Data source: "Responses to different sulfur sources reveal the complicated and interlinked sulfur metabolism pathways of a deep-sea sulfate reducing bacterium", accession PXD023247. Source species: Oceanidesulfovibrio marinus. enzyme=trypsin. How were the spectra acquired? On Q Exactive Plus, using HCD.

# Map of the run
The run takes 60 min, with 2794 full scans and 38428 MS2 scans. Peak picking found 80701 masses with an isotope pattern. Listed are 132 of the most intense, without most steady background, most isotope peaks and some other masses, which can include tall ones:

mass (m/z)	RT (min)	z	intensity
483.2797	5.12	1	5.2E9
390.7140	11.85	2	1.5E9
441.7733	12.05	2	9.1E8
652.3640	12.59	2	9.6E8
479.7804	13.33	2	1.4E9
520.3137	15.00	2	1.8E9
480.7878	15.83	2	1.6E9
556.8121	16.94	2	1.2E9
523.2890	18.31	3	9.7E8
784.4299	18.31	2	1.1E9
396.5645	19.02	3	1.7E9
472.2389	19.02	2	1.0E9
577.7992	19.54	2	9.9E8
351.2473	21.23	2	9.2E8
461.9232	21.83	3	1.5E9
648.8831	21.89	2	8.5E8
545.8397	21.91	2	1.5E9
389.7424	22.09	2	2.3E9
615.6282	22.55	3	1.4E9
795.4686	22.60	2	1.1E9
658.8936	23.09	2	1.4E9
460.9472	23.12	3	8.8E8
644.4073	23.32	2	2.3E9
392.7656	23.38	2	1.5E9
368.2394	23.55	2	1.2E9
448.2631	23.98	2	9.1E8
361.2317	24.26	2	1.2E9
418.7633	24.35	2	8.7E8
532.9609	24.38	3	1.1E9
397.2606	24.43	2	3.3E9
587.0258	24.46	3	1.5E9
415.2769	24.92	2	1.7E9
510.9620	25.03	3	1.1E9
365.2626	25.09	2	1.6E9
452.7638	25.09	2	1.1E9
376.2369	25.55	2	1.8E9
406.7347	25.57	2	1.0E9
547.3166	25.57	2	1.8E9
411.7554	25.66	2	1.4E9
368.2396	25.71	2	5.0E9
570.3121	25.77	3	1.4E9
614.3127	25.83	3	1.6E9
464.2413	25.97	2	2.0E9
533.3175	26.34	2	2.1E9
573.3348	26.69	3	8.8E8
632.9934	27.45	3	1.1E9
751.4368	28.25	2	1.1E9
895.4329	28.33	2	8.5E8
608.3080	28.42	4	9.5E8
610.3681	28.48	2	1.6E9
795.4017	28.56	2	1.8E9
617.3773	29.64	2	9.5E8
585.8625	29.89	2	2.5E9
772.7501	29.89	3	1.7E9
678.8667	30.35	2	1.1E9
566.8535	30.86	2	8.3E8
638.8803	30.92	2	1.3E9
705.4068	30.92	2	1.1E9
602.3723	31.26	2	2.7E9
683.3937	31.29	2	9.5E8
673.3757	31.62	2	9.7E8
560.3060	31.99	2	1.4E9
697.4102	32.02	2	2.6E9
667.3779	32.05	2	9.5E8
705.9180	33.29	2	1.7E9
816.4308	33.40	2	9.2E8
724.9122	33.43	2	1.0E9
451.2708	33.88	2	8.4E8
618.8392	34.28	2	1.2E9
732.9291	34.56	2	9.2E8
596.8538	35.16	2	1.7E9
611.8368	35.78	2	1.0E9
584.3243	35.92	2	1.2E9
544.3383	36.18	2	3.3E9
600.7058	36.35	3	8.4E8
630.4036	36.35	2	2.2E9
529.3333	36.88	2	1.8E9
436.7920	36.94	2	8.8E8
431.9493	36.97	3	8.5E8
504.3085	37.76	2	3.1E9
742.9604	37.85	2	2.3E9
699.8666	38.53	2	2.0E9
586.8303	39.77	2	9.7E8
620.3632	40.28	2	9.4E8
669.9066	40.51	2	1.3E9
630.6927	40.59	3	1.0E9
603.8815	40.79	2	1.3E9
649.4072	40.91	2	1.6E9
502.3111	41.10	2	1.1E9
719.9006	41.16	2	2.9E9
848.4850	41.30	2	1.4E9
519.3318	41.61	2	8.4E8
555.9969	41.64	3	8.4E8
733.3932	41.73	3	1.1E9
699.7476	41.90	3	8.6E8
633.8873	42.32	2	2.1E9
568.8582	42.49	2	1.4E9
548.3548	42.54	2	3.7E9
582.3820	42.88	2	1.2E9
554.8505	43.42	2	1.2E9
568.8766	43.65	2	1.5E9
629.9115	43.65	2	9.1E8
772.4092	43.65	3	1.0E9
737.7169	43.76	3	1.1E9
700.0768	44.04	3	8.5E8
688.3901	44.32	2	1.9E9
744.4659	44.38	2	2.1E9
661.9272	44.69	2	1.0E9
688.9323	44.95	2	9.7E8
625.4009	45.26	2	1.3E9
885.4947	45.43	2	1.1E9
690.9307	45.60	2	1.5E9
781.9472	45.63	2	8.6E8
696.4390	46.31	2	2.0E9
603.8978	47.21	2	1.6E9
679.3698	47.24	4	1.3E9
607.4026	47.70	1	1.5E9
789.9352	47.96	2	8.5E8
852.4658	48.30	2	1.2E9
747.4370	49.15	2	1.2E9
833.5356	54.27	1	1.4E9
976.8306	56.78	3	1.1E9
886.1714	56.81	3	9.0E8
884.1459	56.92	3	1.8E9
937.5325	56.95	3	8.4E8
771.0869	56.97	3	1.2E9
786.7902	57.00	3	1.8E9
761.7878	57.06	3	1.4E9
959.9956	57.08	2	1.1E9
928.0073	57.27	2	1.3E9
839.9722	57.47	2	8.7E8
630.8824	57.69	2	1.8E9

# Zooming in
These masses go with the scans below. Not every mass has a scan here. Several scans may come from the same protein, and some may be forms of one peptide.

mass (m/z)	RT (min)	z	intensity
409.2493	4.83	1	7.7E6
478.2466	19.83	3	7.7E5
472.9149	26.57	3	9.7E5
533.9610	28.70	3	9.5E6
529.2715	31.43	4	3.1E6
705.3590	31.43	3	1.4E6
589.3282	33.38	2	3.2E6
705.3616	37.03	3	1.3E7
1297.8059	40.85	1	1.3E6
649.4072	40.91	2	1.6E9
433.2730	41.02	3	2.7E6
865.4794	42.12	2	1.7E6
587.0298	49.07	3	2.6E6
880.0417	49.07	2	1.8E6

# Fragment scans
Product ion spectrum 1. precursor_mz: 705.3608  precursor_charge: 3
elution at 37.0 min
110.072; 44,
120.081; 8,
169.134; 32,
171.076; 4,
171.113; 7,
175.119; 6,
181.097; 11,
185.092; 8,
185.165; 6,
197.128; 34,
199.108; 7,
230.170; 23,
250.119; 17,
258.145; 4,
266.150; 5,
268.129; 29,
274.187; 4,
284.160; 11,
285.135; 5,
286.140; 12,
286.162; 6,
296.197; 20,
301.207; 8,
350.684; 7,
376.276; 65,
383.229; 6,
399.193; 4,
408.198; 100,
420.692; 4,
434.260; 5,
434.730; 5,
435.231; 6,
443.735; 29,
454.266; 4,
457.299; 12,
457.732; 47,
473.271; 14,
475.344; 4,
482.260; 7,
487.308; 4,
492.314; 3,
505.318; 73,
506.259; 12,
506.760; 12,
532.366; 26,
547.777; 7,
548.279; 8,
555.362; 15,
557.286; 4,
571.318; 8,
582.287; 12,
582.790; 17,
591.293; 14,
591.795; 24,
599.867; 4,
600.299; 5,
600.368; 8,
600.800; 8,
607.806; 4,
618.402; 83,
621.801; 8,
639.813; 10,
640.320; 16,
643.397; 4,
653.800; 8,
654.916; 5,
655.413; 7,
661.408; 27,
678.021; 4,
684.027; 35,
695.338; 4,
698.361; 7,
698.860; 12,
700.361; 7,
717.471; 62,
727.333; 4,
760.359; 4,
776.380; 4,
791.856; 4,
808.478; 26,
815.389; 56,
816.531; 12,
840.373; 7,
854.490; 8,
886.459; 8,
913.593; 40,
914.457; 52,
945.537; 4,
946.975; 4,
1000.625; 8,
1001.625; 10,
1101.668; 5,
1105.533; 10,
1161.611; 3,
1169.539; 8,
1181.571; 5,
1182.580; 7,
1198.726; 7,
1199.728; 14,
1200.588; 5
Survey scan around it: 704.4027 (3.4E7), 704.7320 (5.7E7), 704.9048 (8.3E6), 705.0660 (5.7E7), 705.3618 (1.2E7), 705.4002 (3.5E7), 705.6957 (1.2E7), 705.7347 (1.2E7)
Top hit: [+229.1629]-SM[+15.9949]DNFLSEHFEGVK[+229.1629]
Estimated confidence: 0.99
Source protein: Universal stress protein (DQK91_14600, A0A6P1ZEU8)
Explained peaks: y1 (376.28) | imm H (110.07) | parent-CH4SO³⁺ (684.03) | y4 (661.41) | y5 (808.48) | y3 (532.37) | whole tag (230.17) | y6²⁺ (473.27) | b8-CH4SO (1105.53) | b8 (1169.54) | imm F (120.08) | b9²⁺ (653.80) | b5 (840.37) | b5-CH4SO (776.38) | y6 (945.54) | y4-H2O (643.40) | b10²⁺ (727.33) | y2 (475.34) | b11²⁺ (791.86) | y8 (1161.61)
Apparently also in the isolation window: [+229.1629]-GFHEDVPTSPVVIEK[+229.1629], charge 3, m/z 704.73; its peaks: b2 (434.26) | y2 (505.32) | b3 (571.32) | y3 (618.40) | b4 (700.36) | y4 (717.47) | b5 (815.39) | y6 (913.59) | b6 (914.46) | y7 (1000.63) | y8 (1101.67) | y9 (1198.73)

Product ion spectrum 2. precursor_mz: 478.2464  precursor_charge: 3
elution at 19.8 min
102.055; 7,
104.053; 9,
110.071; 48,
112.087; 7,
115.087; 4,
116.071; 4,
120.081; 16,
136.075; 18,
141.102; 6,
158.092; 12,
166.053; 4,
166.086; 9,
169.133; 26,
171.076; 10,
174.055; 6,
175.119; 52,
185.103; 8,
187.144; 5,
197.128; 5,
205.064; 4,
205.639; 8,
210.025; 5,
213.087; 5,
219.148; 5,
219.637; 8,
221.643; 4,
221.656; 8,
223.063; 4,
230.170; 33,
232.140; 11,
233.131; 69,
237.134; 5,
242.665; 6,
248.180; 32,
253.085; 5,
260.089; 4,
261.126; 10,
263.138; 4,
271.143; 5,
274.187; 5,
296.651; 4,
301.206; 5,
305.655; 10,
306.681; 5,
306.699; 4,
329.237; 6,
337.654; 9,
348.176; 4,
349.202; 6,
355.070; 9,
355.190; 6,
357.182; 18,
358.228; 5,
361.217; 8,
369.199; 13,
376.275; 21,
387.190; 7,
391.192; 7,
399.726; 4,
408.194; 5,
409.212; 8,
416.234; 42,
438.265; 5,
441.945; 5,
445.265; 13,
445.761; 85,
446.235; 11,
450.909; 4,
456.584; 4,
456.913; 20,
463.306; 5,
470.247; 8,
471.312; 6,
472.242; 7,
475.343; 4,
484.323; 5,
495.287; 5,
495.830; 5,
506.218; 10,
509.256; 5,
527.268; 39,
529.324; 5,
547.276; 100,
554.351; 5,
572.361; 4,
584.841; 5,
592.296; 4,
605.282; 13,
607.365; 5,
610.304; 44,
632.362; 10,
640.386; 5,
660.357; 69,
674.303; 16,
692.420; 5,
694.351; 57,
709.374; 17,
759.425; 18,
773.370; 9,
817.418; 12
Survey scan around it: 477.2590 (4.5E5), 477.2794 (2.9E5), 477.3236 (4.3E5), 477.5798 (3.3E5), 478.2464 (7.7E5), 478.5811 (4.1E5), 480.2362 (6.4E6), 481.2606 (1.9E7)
Top hit: [+229.1629]-ADMIVM[+15.9949]GTHGR
Estimated confidence: 0.99
Source protein: Universal stress protein (DQK91_14600, A0A6P1ZEU8)
Explained peaks: b3 (547.28) | b4 (660.36) | y1 (175.12) | imm H (110.07) | y6-CH4SO (610.30) | b2 (416.23) | y5 (527.27) | whole tag (230.17) | parent-CH4SO³⁺ (456.91) | b5 (759.43) | y7-CH4SO (709.37) | y6 (674.30) | y3 (369.20) | y1-NH3 (158.09) | y2 (232.14) | y6-CH4SO²⁺ (305.66) | a4 (632.36) | imm M (104.05) | y6²⁺ (337.65) | y7 (773.37) | y4 (470.25) | y3²⁺ (185.10) | parent-H2O³⁺ (472.24) | y7²⁺ (387.19) | imm R-NH3 (112.09) | y7-CH4SO²⁺ (355.19) | b1 (301.21) | y9²⁺ (509.26) | b9-H2O²⁺ (592.30)

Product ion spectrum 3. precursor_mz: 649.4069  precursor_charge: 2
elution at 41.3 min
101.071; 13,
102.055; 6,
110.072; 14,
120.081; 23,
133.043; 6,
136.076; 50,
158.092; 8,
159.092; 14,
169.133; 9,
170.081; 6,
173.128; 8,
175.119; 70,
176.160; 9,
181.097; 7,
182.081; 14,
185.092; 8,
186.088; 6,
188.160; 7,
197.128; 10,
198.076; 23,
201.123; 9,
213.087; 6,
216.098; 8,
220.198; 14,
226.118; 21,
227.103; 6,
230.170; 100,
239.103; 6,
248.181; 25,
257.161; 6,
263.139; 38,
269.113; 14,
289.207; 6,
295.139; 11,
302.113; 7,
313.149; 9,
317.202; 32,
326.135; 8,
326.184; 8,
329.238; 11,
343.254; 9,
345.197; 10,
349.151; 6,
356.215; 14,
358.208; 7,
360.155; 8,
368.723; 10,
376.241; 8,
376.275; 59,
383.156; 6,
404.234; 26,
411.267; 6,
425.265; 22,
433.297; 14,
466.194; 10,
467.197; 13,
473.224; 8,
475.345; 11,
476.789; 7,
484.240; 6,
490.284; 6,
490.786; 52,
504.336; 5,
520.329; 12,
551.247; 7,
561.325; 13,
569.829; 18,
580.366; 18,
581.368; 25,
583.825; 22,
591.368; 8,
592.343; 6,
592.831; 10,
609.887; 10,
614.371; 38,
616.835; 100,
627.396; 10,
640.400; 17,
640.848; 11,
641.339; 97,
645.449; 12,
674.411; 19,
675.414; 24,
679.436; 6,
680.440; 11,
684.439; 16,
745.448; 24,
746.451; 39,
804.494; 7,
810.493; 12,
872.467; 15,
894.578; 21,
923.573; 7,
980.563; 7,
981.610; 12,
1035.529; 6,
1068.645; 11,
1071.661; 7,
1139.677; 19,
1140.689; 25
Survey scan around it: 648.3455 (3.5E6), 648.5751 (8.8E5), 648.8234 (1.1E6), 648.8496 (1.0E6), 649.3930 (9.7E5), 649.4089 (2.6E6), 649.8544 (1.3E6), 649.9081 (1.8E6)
Top hit: [+229.1629]-SSPIPVLTVR
Estimated confidence: 0.99
Source protein: Universal stress protein (DQK91_14600, A0A6P1ZEU8)
Explained peaks: whole tag (230.17) | y1 (175.12) | b4 (614.37) | b1 (317.20) | b2 (404.23) | y8 (894.58) | parent-H2O²⁺ (640.40) | y6 (684.44) | b6 (810.49) | y9 (981.61) | y1-NH3 (158.09) | a2 (376.24) | b7 (923.57) | y3-NH3 (358.21) | a1 (289.21) | y2-NH3 (257.16)

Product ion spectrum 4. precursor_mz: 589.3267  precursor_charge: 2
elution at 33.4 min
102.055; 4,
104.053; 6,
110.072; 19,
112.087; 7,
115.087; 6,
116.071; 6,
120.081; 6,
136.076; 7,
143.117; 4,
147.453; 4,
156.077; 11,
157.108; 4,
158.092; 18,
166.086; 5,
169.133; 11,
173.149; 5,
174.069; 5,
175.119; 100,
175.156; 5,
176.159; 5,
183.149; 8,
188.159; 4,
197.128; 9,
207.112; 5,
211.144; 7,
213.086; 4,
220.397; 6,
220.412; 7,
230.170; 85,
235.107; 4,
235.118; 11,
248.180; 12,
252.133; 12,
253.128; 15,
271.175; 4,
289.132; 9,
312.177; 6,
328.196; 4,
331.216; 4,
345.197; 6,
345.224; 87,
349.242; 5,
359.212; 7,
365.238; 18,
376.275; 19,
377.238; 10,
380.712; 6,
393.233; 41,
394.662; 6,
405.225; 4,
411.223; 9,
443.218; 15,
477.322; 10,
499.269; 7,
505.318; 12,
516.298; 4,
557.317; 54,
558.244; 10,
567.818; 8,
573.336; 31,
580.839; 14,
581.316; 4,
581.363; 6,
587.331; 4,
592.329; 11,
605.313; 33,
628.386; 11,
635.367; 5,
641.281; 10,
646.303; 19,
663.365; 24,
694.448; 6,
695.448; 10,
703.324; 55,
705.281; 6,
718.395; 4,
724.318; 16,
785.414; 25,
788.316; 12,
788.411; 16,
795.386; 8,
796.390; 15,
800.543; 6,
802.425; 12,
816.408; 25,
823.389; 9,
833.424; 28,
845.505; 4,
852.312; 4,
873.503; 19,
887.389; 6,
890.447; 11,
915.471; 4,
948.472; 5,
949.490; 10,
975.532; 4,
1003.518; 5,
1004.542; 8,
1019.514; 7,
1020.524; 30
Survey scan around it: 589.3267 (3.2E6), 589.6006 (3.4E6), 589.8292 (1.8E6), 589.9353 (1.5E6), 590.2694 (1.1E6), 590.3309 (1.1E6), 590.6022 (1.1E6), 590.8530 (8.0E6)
Top hit: [+229.1629]-YPDLDGLR
Estimated confidence: 0.80
Source protein: 5'-deoxynucleotidase (DQK91_10725, A0A6P1ZFV6), if the peptide is right
Explained peaks: y1 (175.12) | y3 (345.22) | whole tag (230.17) | b1 (393.23) | b3 (605.31) | y5 (573.34) | b5 (833.42) | y7 (785.41) | y1-NH3 (158.09) | a1 (365.24) | b6 (890.45) | imm R-NH3 (112.09) | imm Y (136.08) | y3-NH3 (328.20) | y1-H2O (157.11) | b4 (718.40) | y2-NH3 (271.18)
Apparently also in the isolation window: [+229.1629]-DWDGIVMM[+15.9949]DM[+15.9949]HR, charge 3, m/z 589.60; its peaks: y2 (312.18) | b3 (646.30) | b4 (703.32) | b5 (816.41) | y6 (852.31) | b6 (915.47)

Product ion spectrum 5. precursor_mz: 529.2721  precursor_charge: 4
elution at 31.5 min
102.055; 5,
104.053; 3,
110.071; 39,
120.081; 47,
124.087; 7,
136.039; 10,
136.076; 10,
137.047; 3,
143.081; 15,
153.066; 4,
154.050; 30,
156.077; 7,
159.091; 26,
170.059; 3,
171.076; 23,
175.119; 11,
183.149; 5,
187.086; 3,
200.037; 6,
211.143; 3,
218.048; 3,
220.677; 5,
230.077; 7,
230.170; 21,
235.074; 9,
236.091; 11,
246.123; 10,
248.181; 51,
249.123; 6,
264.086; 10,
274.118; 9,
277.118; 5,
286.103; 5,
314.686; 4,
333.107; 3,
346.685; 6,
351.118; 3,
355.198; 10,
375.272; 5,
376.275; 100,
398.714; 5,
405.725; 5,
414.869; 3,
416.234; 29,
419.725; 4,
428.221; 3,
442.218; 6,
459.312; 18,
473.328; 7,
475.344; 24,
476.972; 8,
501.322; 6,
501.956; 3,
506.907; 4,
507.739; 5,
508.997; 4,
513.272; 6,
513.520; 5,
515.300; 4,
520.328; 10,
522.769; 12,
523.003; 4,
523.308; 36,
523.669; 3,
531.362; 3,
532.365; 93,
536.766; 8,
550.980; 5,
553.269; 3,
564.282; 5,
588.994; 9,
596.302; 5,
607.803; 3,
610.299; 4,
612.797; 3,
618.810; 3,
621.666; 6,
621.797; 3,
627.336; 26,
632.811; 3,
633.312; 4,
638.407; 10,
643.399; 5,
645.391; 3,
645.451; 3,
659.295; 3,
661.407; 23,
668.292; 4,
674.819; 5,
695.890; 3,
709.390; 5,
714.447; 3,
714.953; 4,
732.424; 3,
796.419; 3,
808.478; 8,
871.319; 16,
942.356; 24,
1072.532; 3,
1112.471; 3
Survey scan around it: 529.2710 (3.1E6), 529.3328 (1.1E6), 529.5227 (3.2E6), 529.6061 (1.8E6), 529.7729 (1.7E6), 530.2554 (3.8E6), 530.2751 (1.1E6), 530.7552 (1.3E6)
The same neutral mass as scan 1, in a different charge state, but 6 min earlier. Recurring here: that scan's y1, y2, y3, y4 and y5.
Top hit: [+229.1629]-SM[+15.9949]DNFLSEHFEGVK[+229.1629]
Estimated confidence: 0.90
Source protein: Universal stress protein (DQK91_14600, A0A6P1ZEU8)
Explained peaks: y1 (376.28) | y3 (532.37) | imm F (120.08) | imm H (110.07) | y2 (475.34) | y4 (661.41) | whole tag (230.17) | y5 (808.48) | parent-CH4SO⁴⁺ (513.27) | y4-H2O (643.40) | parent-CH4SO⁴⁺+i (513.52) | imm E (102.06) | imm M (104.05)

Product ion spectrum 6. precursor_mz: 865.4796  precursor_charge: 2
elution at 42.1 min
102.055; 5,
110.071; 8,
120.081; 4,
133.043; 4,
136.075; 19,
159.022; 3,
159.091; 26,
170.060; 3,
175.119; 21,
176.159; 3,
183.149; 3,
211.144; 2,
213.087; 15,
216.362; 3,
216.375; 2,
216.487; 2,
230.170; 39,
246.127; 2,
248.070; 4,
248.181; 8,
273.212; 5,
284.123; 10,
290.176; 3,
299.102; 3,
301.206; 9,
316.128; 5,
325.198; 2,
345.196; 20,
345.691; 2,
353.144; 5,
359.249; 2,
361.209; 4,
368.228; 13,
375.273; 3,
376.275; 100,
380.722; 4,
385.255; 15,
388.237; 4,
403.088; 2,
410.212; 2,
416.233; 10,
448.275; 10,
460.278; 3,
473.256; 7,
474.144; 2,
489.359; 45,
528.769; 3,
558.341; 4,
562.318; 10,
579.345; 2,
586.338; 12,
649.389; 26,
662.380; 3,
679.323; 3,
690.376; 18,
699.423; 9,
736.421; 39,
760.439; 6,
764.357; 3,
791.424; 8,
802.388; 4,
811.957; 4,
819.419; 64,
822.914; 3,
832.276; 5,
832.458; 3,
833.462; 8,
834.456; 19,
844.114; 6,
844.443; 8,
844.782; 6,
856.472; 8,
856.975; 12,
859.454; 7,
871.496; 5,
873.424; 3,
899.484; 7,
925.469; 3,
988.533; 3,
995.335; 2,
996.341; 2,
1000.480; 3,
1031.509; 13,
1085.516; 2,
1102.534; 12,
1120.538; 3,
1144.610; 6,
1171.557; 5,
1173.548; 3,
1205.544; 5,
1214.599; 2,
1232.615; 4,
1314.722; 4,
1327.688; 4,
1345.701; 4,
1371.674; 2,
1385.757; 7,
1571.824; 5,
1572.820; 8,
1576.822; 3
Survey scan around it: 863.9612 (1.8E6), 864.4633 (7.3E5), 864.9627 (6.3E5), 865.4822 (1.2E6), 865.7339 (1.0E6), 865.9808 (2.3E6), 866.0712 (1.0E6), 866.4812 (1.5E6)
Top hit: [+229.1629]-DAGLLC[+57.0215]GSAASIPLR
Estimated confidence: 0.99
Source protein: Methyltransferase type 11 (DQK91_11365, A0A6P1ZGP1)
Explained peaks: whole tag (230.17) | y1 (175.12) | b1 (345.20) | y3 (385.26) | y3-NH3 (368.23) | b4 (586.34) | parent-H2O²⁺+i (856.98) | b2 (416.23) | b5 (699.42) | parent-H2O²⁺ (856.47) | b3 (473.26) | b6 (859.45) | y14 (1385.76) | y11 (1144.61) | y9 (871.50) | a4 (558.34) | b12-H2O (1327.69) | y13 (1314.72) | a2 (388.24) | b12 (1345.70) | b11 (1232.62) | imm C(cam) (133.04) | b11-H2O (1214.60)

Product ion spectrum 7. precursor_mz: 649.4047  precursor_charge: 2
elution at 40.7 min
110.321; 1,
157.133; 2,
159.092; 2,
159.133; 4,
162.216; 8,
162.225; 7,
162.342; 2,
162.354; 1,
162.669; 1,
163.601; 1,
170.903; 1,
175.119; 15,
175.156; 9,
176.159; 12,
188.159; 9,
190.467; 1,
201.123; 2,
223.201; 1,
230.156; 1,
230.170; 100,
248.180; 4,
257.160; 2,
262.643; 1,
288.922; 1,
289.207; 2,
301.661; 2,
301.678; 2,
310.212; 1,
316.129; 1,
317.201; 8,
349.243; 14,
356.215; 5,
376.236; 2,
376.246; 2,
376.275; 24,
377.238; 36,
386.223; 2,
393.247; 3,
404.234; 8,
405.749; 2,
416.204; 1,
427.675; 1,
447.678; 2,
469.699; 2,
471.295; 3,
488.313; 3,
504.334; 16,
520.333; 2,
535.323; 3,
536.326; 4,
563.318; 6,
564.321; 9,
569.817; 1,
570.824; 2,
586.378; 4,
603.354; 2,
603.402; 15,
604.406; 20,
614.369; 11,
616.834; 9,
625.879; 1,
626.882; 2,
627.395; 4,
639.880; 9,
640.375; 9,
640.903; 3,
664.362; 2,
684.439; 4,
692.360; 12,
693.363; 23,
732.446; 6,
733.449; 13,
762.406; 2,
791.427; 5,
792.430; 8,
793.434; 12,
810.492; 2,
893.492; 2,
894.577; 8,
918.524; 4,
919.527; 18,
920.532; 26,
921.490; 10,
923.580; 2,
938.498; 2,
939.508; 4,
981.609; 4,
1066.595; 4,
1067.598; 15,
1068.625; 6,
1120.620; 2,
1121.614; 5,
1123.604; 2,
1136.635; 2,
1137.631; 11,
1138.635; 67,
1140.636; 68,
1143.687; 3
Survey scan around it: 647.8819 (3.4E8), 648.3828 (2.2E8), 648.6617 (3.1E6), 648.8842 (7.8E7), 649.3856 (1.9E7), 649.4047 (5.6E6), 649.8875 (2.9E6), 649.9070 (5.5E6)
Same precursor as scan 3. Shared peaks include that scan's b2, b4, b6, b7, y1, y6, y8 and y9.
Top hit: [+229.1629]-SSPIPVLTVR
Estimated confidence: 0.80
Source protein: Universal stress protein (DQK91_14600, A0A6P1ZEU8), if the peptide is right
Explained peaks: whole tag (230.17) | y1 (175.12) | b4 (614.37) | b1 (317.20) | y8 (894.58) | b2 (404.23) | y9 (981.61) | y6 (684.44) | a4 (586.38) | y4-NH3 (471.30) | b6 (810.49) | b7 (923.58) | y2-NH3 (257.16) | a1 (289.21) | b2-H2O (386.22) | a2 (376.24)

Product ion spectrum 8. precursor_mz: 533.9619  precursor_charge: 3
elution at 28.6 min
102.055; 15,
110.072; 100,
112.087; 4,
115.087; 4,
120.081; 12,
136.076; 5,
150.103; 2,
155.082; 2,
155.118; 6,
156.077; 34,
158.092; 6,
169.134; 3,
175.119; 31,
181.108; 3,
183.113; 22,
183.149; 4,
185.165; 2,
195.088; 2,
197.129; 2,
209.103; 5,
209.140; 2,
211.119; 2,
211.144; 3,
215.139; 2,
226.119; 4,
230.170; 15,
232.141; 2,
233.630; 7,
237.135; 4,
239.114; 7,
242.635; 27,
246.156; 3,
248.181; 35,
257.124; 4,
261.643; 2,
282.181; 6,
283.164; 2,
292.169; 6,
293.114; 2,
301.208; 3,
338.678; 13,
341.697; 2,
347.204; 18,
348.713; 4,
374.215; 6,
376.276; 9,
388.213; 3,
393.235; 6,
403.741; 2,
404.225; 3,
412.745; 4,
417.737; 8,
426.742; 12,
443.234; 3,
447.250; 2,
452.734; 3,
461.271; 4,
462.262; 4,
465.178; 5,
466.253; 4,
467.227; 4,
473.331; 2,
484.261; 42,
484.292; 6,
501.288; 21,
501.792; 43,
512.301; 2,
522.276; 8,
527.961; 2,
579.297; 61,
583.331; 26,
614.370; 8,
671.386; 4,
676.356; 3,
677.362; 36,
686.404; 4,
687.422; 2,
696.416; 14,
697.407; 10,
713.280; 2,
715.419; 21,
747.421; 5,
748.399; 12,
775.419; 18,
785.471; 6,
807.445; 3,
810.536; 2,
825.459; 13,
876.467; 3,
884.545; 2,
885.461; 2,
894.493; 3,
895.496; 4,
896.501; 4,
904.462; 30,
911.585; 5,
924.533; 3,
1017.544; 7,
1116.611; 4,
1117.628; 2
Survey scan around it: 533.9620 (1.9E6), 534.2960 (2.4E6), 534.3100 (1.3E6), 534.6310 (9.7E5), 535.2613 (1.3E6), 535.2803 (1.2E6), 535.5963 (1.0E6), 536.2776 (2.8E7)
Top hit: [+229.1629]-YEGPVELVHTAR
Estimated confidence: 0.99
Source protein: 3'-5' exonuclease domain-containing protein 2 (DQK91_07355, A0A6P1ZJN1)
Explained peaks: imm H (110.07) | b3 (579.30) | y4 (484.26) | y1 (175.12) | b6 (904.46) | y4²⁺ (242.64) | y5 (583.33) | b5 (775.42) | y3 (347.20) | whole tag (230.17) | imm E (102.06) | y6 (696.42) | y7 (825.46) | b2 (522.28) | y4-H2O²⁺ (233.63) | internal-HT (239.11) | b7 (1017.54) | y1-NH3 (158.09) | b1 (393.24) | y5²⁺ (292.17) | imm Y (136.08) | a5 (747.42) | internal-VH (237.14) | imm R-NH3 (112.09) | b8 (1116.61) | y4-H2O (466.25) | y6²⁺ (348.71) | y2 (246.16) | internal-PV-CO (169.13) | y7-H2O²⁺ (404.23) | a6 (876.47) | y7-H2O (807.45) | y8 (924.53) | b4 (676.36) | internal-VH-CO (209.14) | parent-H2O³⁺ (527.96) | internal-PV (197.13) | internal-HT-CO (211.12) | y5-H2O²⁺ (283.16) | internal-GP (155.08)

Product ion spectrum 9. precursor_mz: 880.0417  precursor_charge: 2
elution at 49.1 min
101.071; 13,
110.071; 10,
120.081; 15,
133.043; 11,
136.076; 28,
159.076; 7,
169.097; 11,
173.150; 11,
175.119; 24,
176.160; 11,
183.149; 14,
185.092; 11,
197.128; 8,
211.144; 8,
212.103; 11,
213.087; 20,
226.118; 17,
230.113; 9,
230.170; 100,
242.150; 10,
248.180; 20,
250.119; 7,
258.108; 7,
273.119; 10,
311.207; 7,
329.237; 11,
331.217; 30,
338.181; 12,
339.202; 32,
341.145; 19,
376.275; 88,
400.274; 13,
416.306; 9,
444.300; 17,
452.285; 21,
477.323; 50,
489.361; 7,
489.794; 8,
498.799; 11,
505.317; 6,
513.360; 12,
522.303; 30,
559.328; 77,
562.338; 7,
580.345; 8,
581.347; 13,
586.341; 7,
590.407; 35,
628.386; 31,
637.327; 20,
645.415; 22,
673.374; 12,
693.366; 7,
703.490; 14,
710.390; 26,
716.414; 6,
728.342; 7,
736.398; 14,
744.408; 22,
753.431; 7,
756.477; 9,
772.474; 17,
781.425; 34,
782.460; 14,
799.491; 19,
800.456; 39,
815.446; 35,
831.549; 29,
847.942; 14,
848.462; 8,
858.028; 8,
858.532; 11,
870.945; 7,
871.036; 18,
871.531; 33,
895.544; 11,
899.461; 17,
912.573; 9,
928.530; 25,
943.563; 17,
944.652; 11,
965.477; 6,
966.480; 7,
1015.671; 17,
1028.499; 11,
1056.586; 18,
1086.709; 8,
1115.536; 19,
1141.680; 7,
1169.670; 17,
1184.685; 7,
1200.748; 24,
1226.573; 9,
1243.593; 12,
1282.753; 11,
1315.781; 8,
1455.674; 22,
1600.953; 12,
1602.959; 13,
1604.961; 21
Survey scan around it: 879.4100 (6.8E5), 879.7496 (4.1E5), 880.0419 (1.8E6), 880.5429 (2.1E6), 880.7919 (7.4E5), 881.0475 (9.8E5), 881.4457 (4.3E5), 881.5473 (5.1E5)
Top hit: [+229.1629]-TIDNAAIQILTK[+229.1629]
Estimated confidence: 0.99
Source protein: 3'-5' exonuclease domain-containing protein 2 (DQK91_07355, A0A6P1ZJN1)
Explained peaks: whole tag (230.17) | y1 (376.28) | b3 (559.33) | y2 (477.32) | y3 (590.41) | b6 (815.45) | parent-NH3²⁺ (871.53) | b1 (331.22) | y5 (831.55) | b7 (928.53) | y9 (1200.75) | b5 (744.41) | parent-H2O²⁺ (871.04) | b8 (1056.59) | b9 (1169.67) | b2 (444.30) | y7 (1015.67) | y4 (703.49) | imm Q (101.07) | b4 (673.37) | b10 (1282.75) | a2 (416.31) | y10 (1315.78) | y8 (1086.71) | a9 (1141.68) | a5 (716.41)

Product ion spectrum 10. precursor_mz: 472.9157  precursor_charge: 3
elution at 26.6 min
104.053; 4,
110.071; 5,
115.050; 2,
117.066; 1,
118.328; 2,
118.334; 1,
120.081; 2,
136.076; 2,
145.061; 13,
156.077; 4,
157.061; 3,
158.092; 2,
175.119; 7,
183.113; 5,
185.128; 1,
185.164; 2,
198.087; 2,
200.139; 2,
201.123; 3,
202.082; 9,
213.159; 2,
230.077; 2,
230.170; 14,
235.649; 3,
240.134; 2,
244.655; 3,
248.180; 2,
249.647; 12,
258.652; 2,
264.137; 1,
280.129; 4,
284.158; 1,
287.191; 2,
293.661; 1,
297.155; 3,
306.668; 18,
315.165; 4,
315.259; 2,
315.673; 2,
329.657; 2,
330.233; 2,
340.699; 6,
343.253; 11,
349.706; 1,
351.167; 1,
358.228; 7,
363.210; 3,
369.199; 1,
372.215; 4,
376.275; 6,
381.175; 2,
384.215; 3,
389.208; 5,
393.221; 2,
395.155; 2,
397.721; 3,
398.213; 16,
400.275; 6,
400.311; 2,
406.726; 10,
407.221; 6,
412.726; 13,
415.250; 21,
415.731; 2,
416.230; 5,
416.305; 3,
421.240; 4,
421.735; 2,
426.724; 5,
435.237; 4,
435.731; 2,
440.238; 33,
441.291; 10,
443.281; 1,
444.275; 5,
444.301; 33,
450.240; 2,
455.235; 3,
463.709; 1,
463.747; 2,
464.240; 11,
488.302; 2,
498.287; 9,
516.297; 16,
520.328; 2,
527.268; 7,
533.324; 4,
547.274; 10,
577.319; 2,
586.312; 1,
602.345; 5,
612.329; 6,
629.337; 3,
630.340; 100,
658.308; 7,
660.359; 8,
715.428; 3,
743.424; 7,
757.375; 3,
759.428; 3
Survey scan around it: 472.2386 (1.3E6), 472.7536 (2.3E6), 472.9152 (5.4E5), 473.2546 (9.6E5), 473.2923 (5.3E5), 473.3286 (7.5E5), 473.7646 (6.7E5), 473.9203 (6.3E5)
Compared with scan 2, the neutral mass is about 15.99 Da lighter. The peaks in common include scan 2's b2, b3, b4, b5, y1, y3 and y5. Shifted by that mass, divided by the ion's charge: scan 2's y6 to 658.31, y6²⁺ to 329.66, y7 to 757.38.
Top hit: [+229.1629]-ADMIVMGTHGR
Estimated confidence: 0.90
Source protein: Universal stress protein (DQK91_14600, A0A6P1ZEU8)
Explained peaks: whole tag (230.17) | b3 (547.27) | b4 (660.36) | y6 (658.31) | y5 (527.27) | y1 (175.12) | imm H (110.07) | y8-H2O²⁺ (426.72) | b2 (416.23) | imm M (104.05) | b5 (759.43) | y7 (757.38) | y8²⁺ (435.73) | y1-NH3 (158.09) | y6²⁺ (329.66) | y3 (369.20) | y5²⁺ (264.14)

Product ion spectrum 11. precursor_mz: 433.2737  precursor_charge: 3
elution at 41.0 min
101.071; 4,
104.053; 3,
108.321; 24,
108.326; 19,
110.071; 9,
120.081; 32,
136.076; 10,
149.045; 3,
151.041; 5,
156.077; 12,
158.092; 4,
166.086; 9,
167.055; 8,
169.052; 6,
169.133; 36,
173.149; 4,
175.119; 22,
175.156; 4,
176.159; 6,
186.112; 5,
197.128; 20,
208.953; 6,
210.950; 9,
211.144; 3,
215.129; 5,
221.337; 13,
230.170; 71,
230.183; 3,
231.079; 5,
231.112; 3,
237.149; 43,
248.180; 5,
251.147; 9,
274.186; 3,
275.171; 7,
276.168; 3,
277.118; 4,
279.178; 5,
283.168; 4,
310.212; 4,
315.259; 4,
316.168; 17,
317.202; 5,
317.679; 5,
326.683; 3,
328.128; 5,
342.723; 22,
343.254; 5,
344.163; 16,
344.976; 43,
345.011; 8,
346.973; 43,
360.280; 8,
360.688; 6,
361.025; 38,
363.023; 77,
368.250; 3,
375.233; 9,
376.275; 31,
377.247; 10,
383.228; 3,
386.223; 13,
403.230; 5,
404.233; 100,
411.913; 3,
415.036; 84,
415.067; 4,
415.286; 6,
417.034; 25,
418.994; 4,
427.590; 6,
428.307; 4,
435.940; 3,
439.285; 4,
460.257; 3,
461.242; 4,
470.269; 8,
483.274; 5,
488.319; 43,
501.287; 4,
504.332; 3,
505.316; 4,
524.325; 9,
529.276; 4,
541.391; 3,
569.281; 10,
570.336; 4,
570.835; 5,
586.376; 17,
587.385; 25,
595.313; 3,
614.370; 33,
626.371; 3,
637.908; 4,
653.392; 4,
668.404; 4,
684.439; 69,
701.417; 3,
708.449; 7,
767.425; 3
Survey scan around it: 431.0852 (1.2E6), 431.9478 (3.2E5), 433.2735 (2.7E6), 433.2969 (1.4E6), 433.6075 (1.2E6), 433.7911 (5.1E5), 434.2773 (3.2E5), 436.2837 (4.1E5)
Same neutral mass as scan 3, in a different charge state and at about the same time. Shared peaks include scan 3's b1, b2, b4, y1 and y6.
Top hit: [+229.1629]-SSPIPVLTVR
Estimated confidence: 0.99
Source protein: Universal stress protein (DQK91_14600, A0A6P1ZEU8)
Explained peaks: b2 (404.23) | whole tag (230.17) | y6 (684.44) | y4 (488.32) | b4 (614.37) | y5 (587.39) | y6²⁺ (342.72) | y1 (175.12) | a4 (586.38) | b2-H2O (386.22) | y3 (375.23) | b1 (317.20) | b3-H2O (483.27) | b3 (501.29) | y1-NH3 (158.09) | internal-IPV (310.21) | y2 (274.19)

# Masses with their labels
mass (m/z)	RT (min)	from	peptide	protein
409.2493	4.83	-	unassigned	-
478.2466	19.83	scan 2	[+229.1629]-ADMIVM[+15.9949]GTHGR	Universal stress protein (A0A6P1ZEU8)
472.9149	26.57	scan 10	[+229.1629]-ADMIVMGTHGR	Universal stress protein (A0A6P1ZEU8)
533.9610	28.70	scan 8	[+229.1629]-YEGPVELVHTAR	3'-5' exonuclease domain-containing protein 2 (A0A6P1ZJN1)
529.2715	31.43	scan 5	[+229.1629]-SM[+15.9949]DNFLSEHFEGVK[+229.1629]	Universal stress protein (A0A6P1ZEU8)
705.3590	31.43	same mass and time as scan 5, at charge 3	[+229.1629]-SM[+15.9949]DNFLSEHFEGVK[+229.1629]	Universal stress protein (A0A6P1ZEU8)
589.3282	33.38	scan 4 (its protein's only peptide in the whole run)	[+229.1629]-YPDLDGLR (uncertain)	5'-deoxynucleotidase (A0A6P1ZFV6), if the peptide is right (rests on one peptide)
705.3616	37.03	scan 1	[+229.1629]-SM[+15.9949]DNFLSEHFEGVK[+229.1629]	Universal stress protein (A0A6P1ZEU8)
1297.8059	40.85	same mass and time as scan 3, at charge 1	[+229.1629]-SSPIPVLTVR	Universal stress protein (A0A6P1ZEU8)
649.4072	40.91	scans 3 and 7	[+229.1629]-SSPIPVLTVR	Universal stress protein (A0A6P1ZEU8)
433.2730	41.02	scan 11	[+229.1629]-SSPIPVLTVR	Universal stress protein (A0A6P1ZEU8)
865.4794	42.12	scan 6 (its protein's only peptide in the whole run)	[+229.1629]-DAGLLC[+57.0215]GSAASIPLR	Methyltransferase type 11 (A0A6P1ZGP1) (rests on one peptide)
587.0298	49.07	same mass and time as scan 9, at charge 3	[+229.1629]-TIDNAAIQILTK[+229.1629]	3'-5' exonuclease domain-containing protein 2 (A0A6P1ZJN1)
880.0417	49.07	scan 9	[+229.1629]-TIDNAAIQILTK[+229.1629]	3'-5' exonuclease domain-containing protein 2 (A0A6P1ZJN1)

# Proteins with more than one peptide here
- Scans 1, 2, 3, 5, 10 and 11: 3 peptides of Universal stress protein (DQK91_14600, A0A6P1ZEU8). These scans cover residues 71-84, 107-117 and 135-144 of its 147 residues. Scan 7 may belong here too.
- Scans 8 and 9: 2 peptides of 3'-5' exonuclease domain-containing protein 2 (DQK91_07355, A0A6P1ZJN1). These scans cover residues 2-13 and 24-35 of its 204 residues.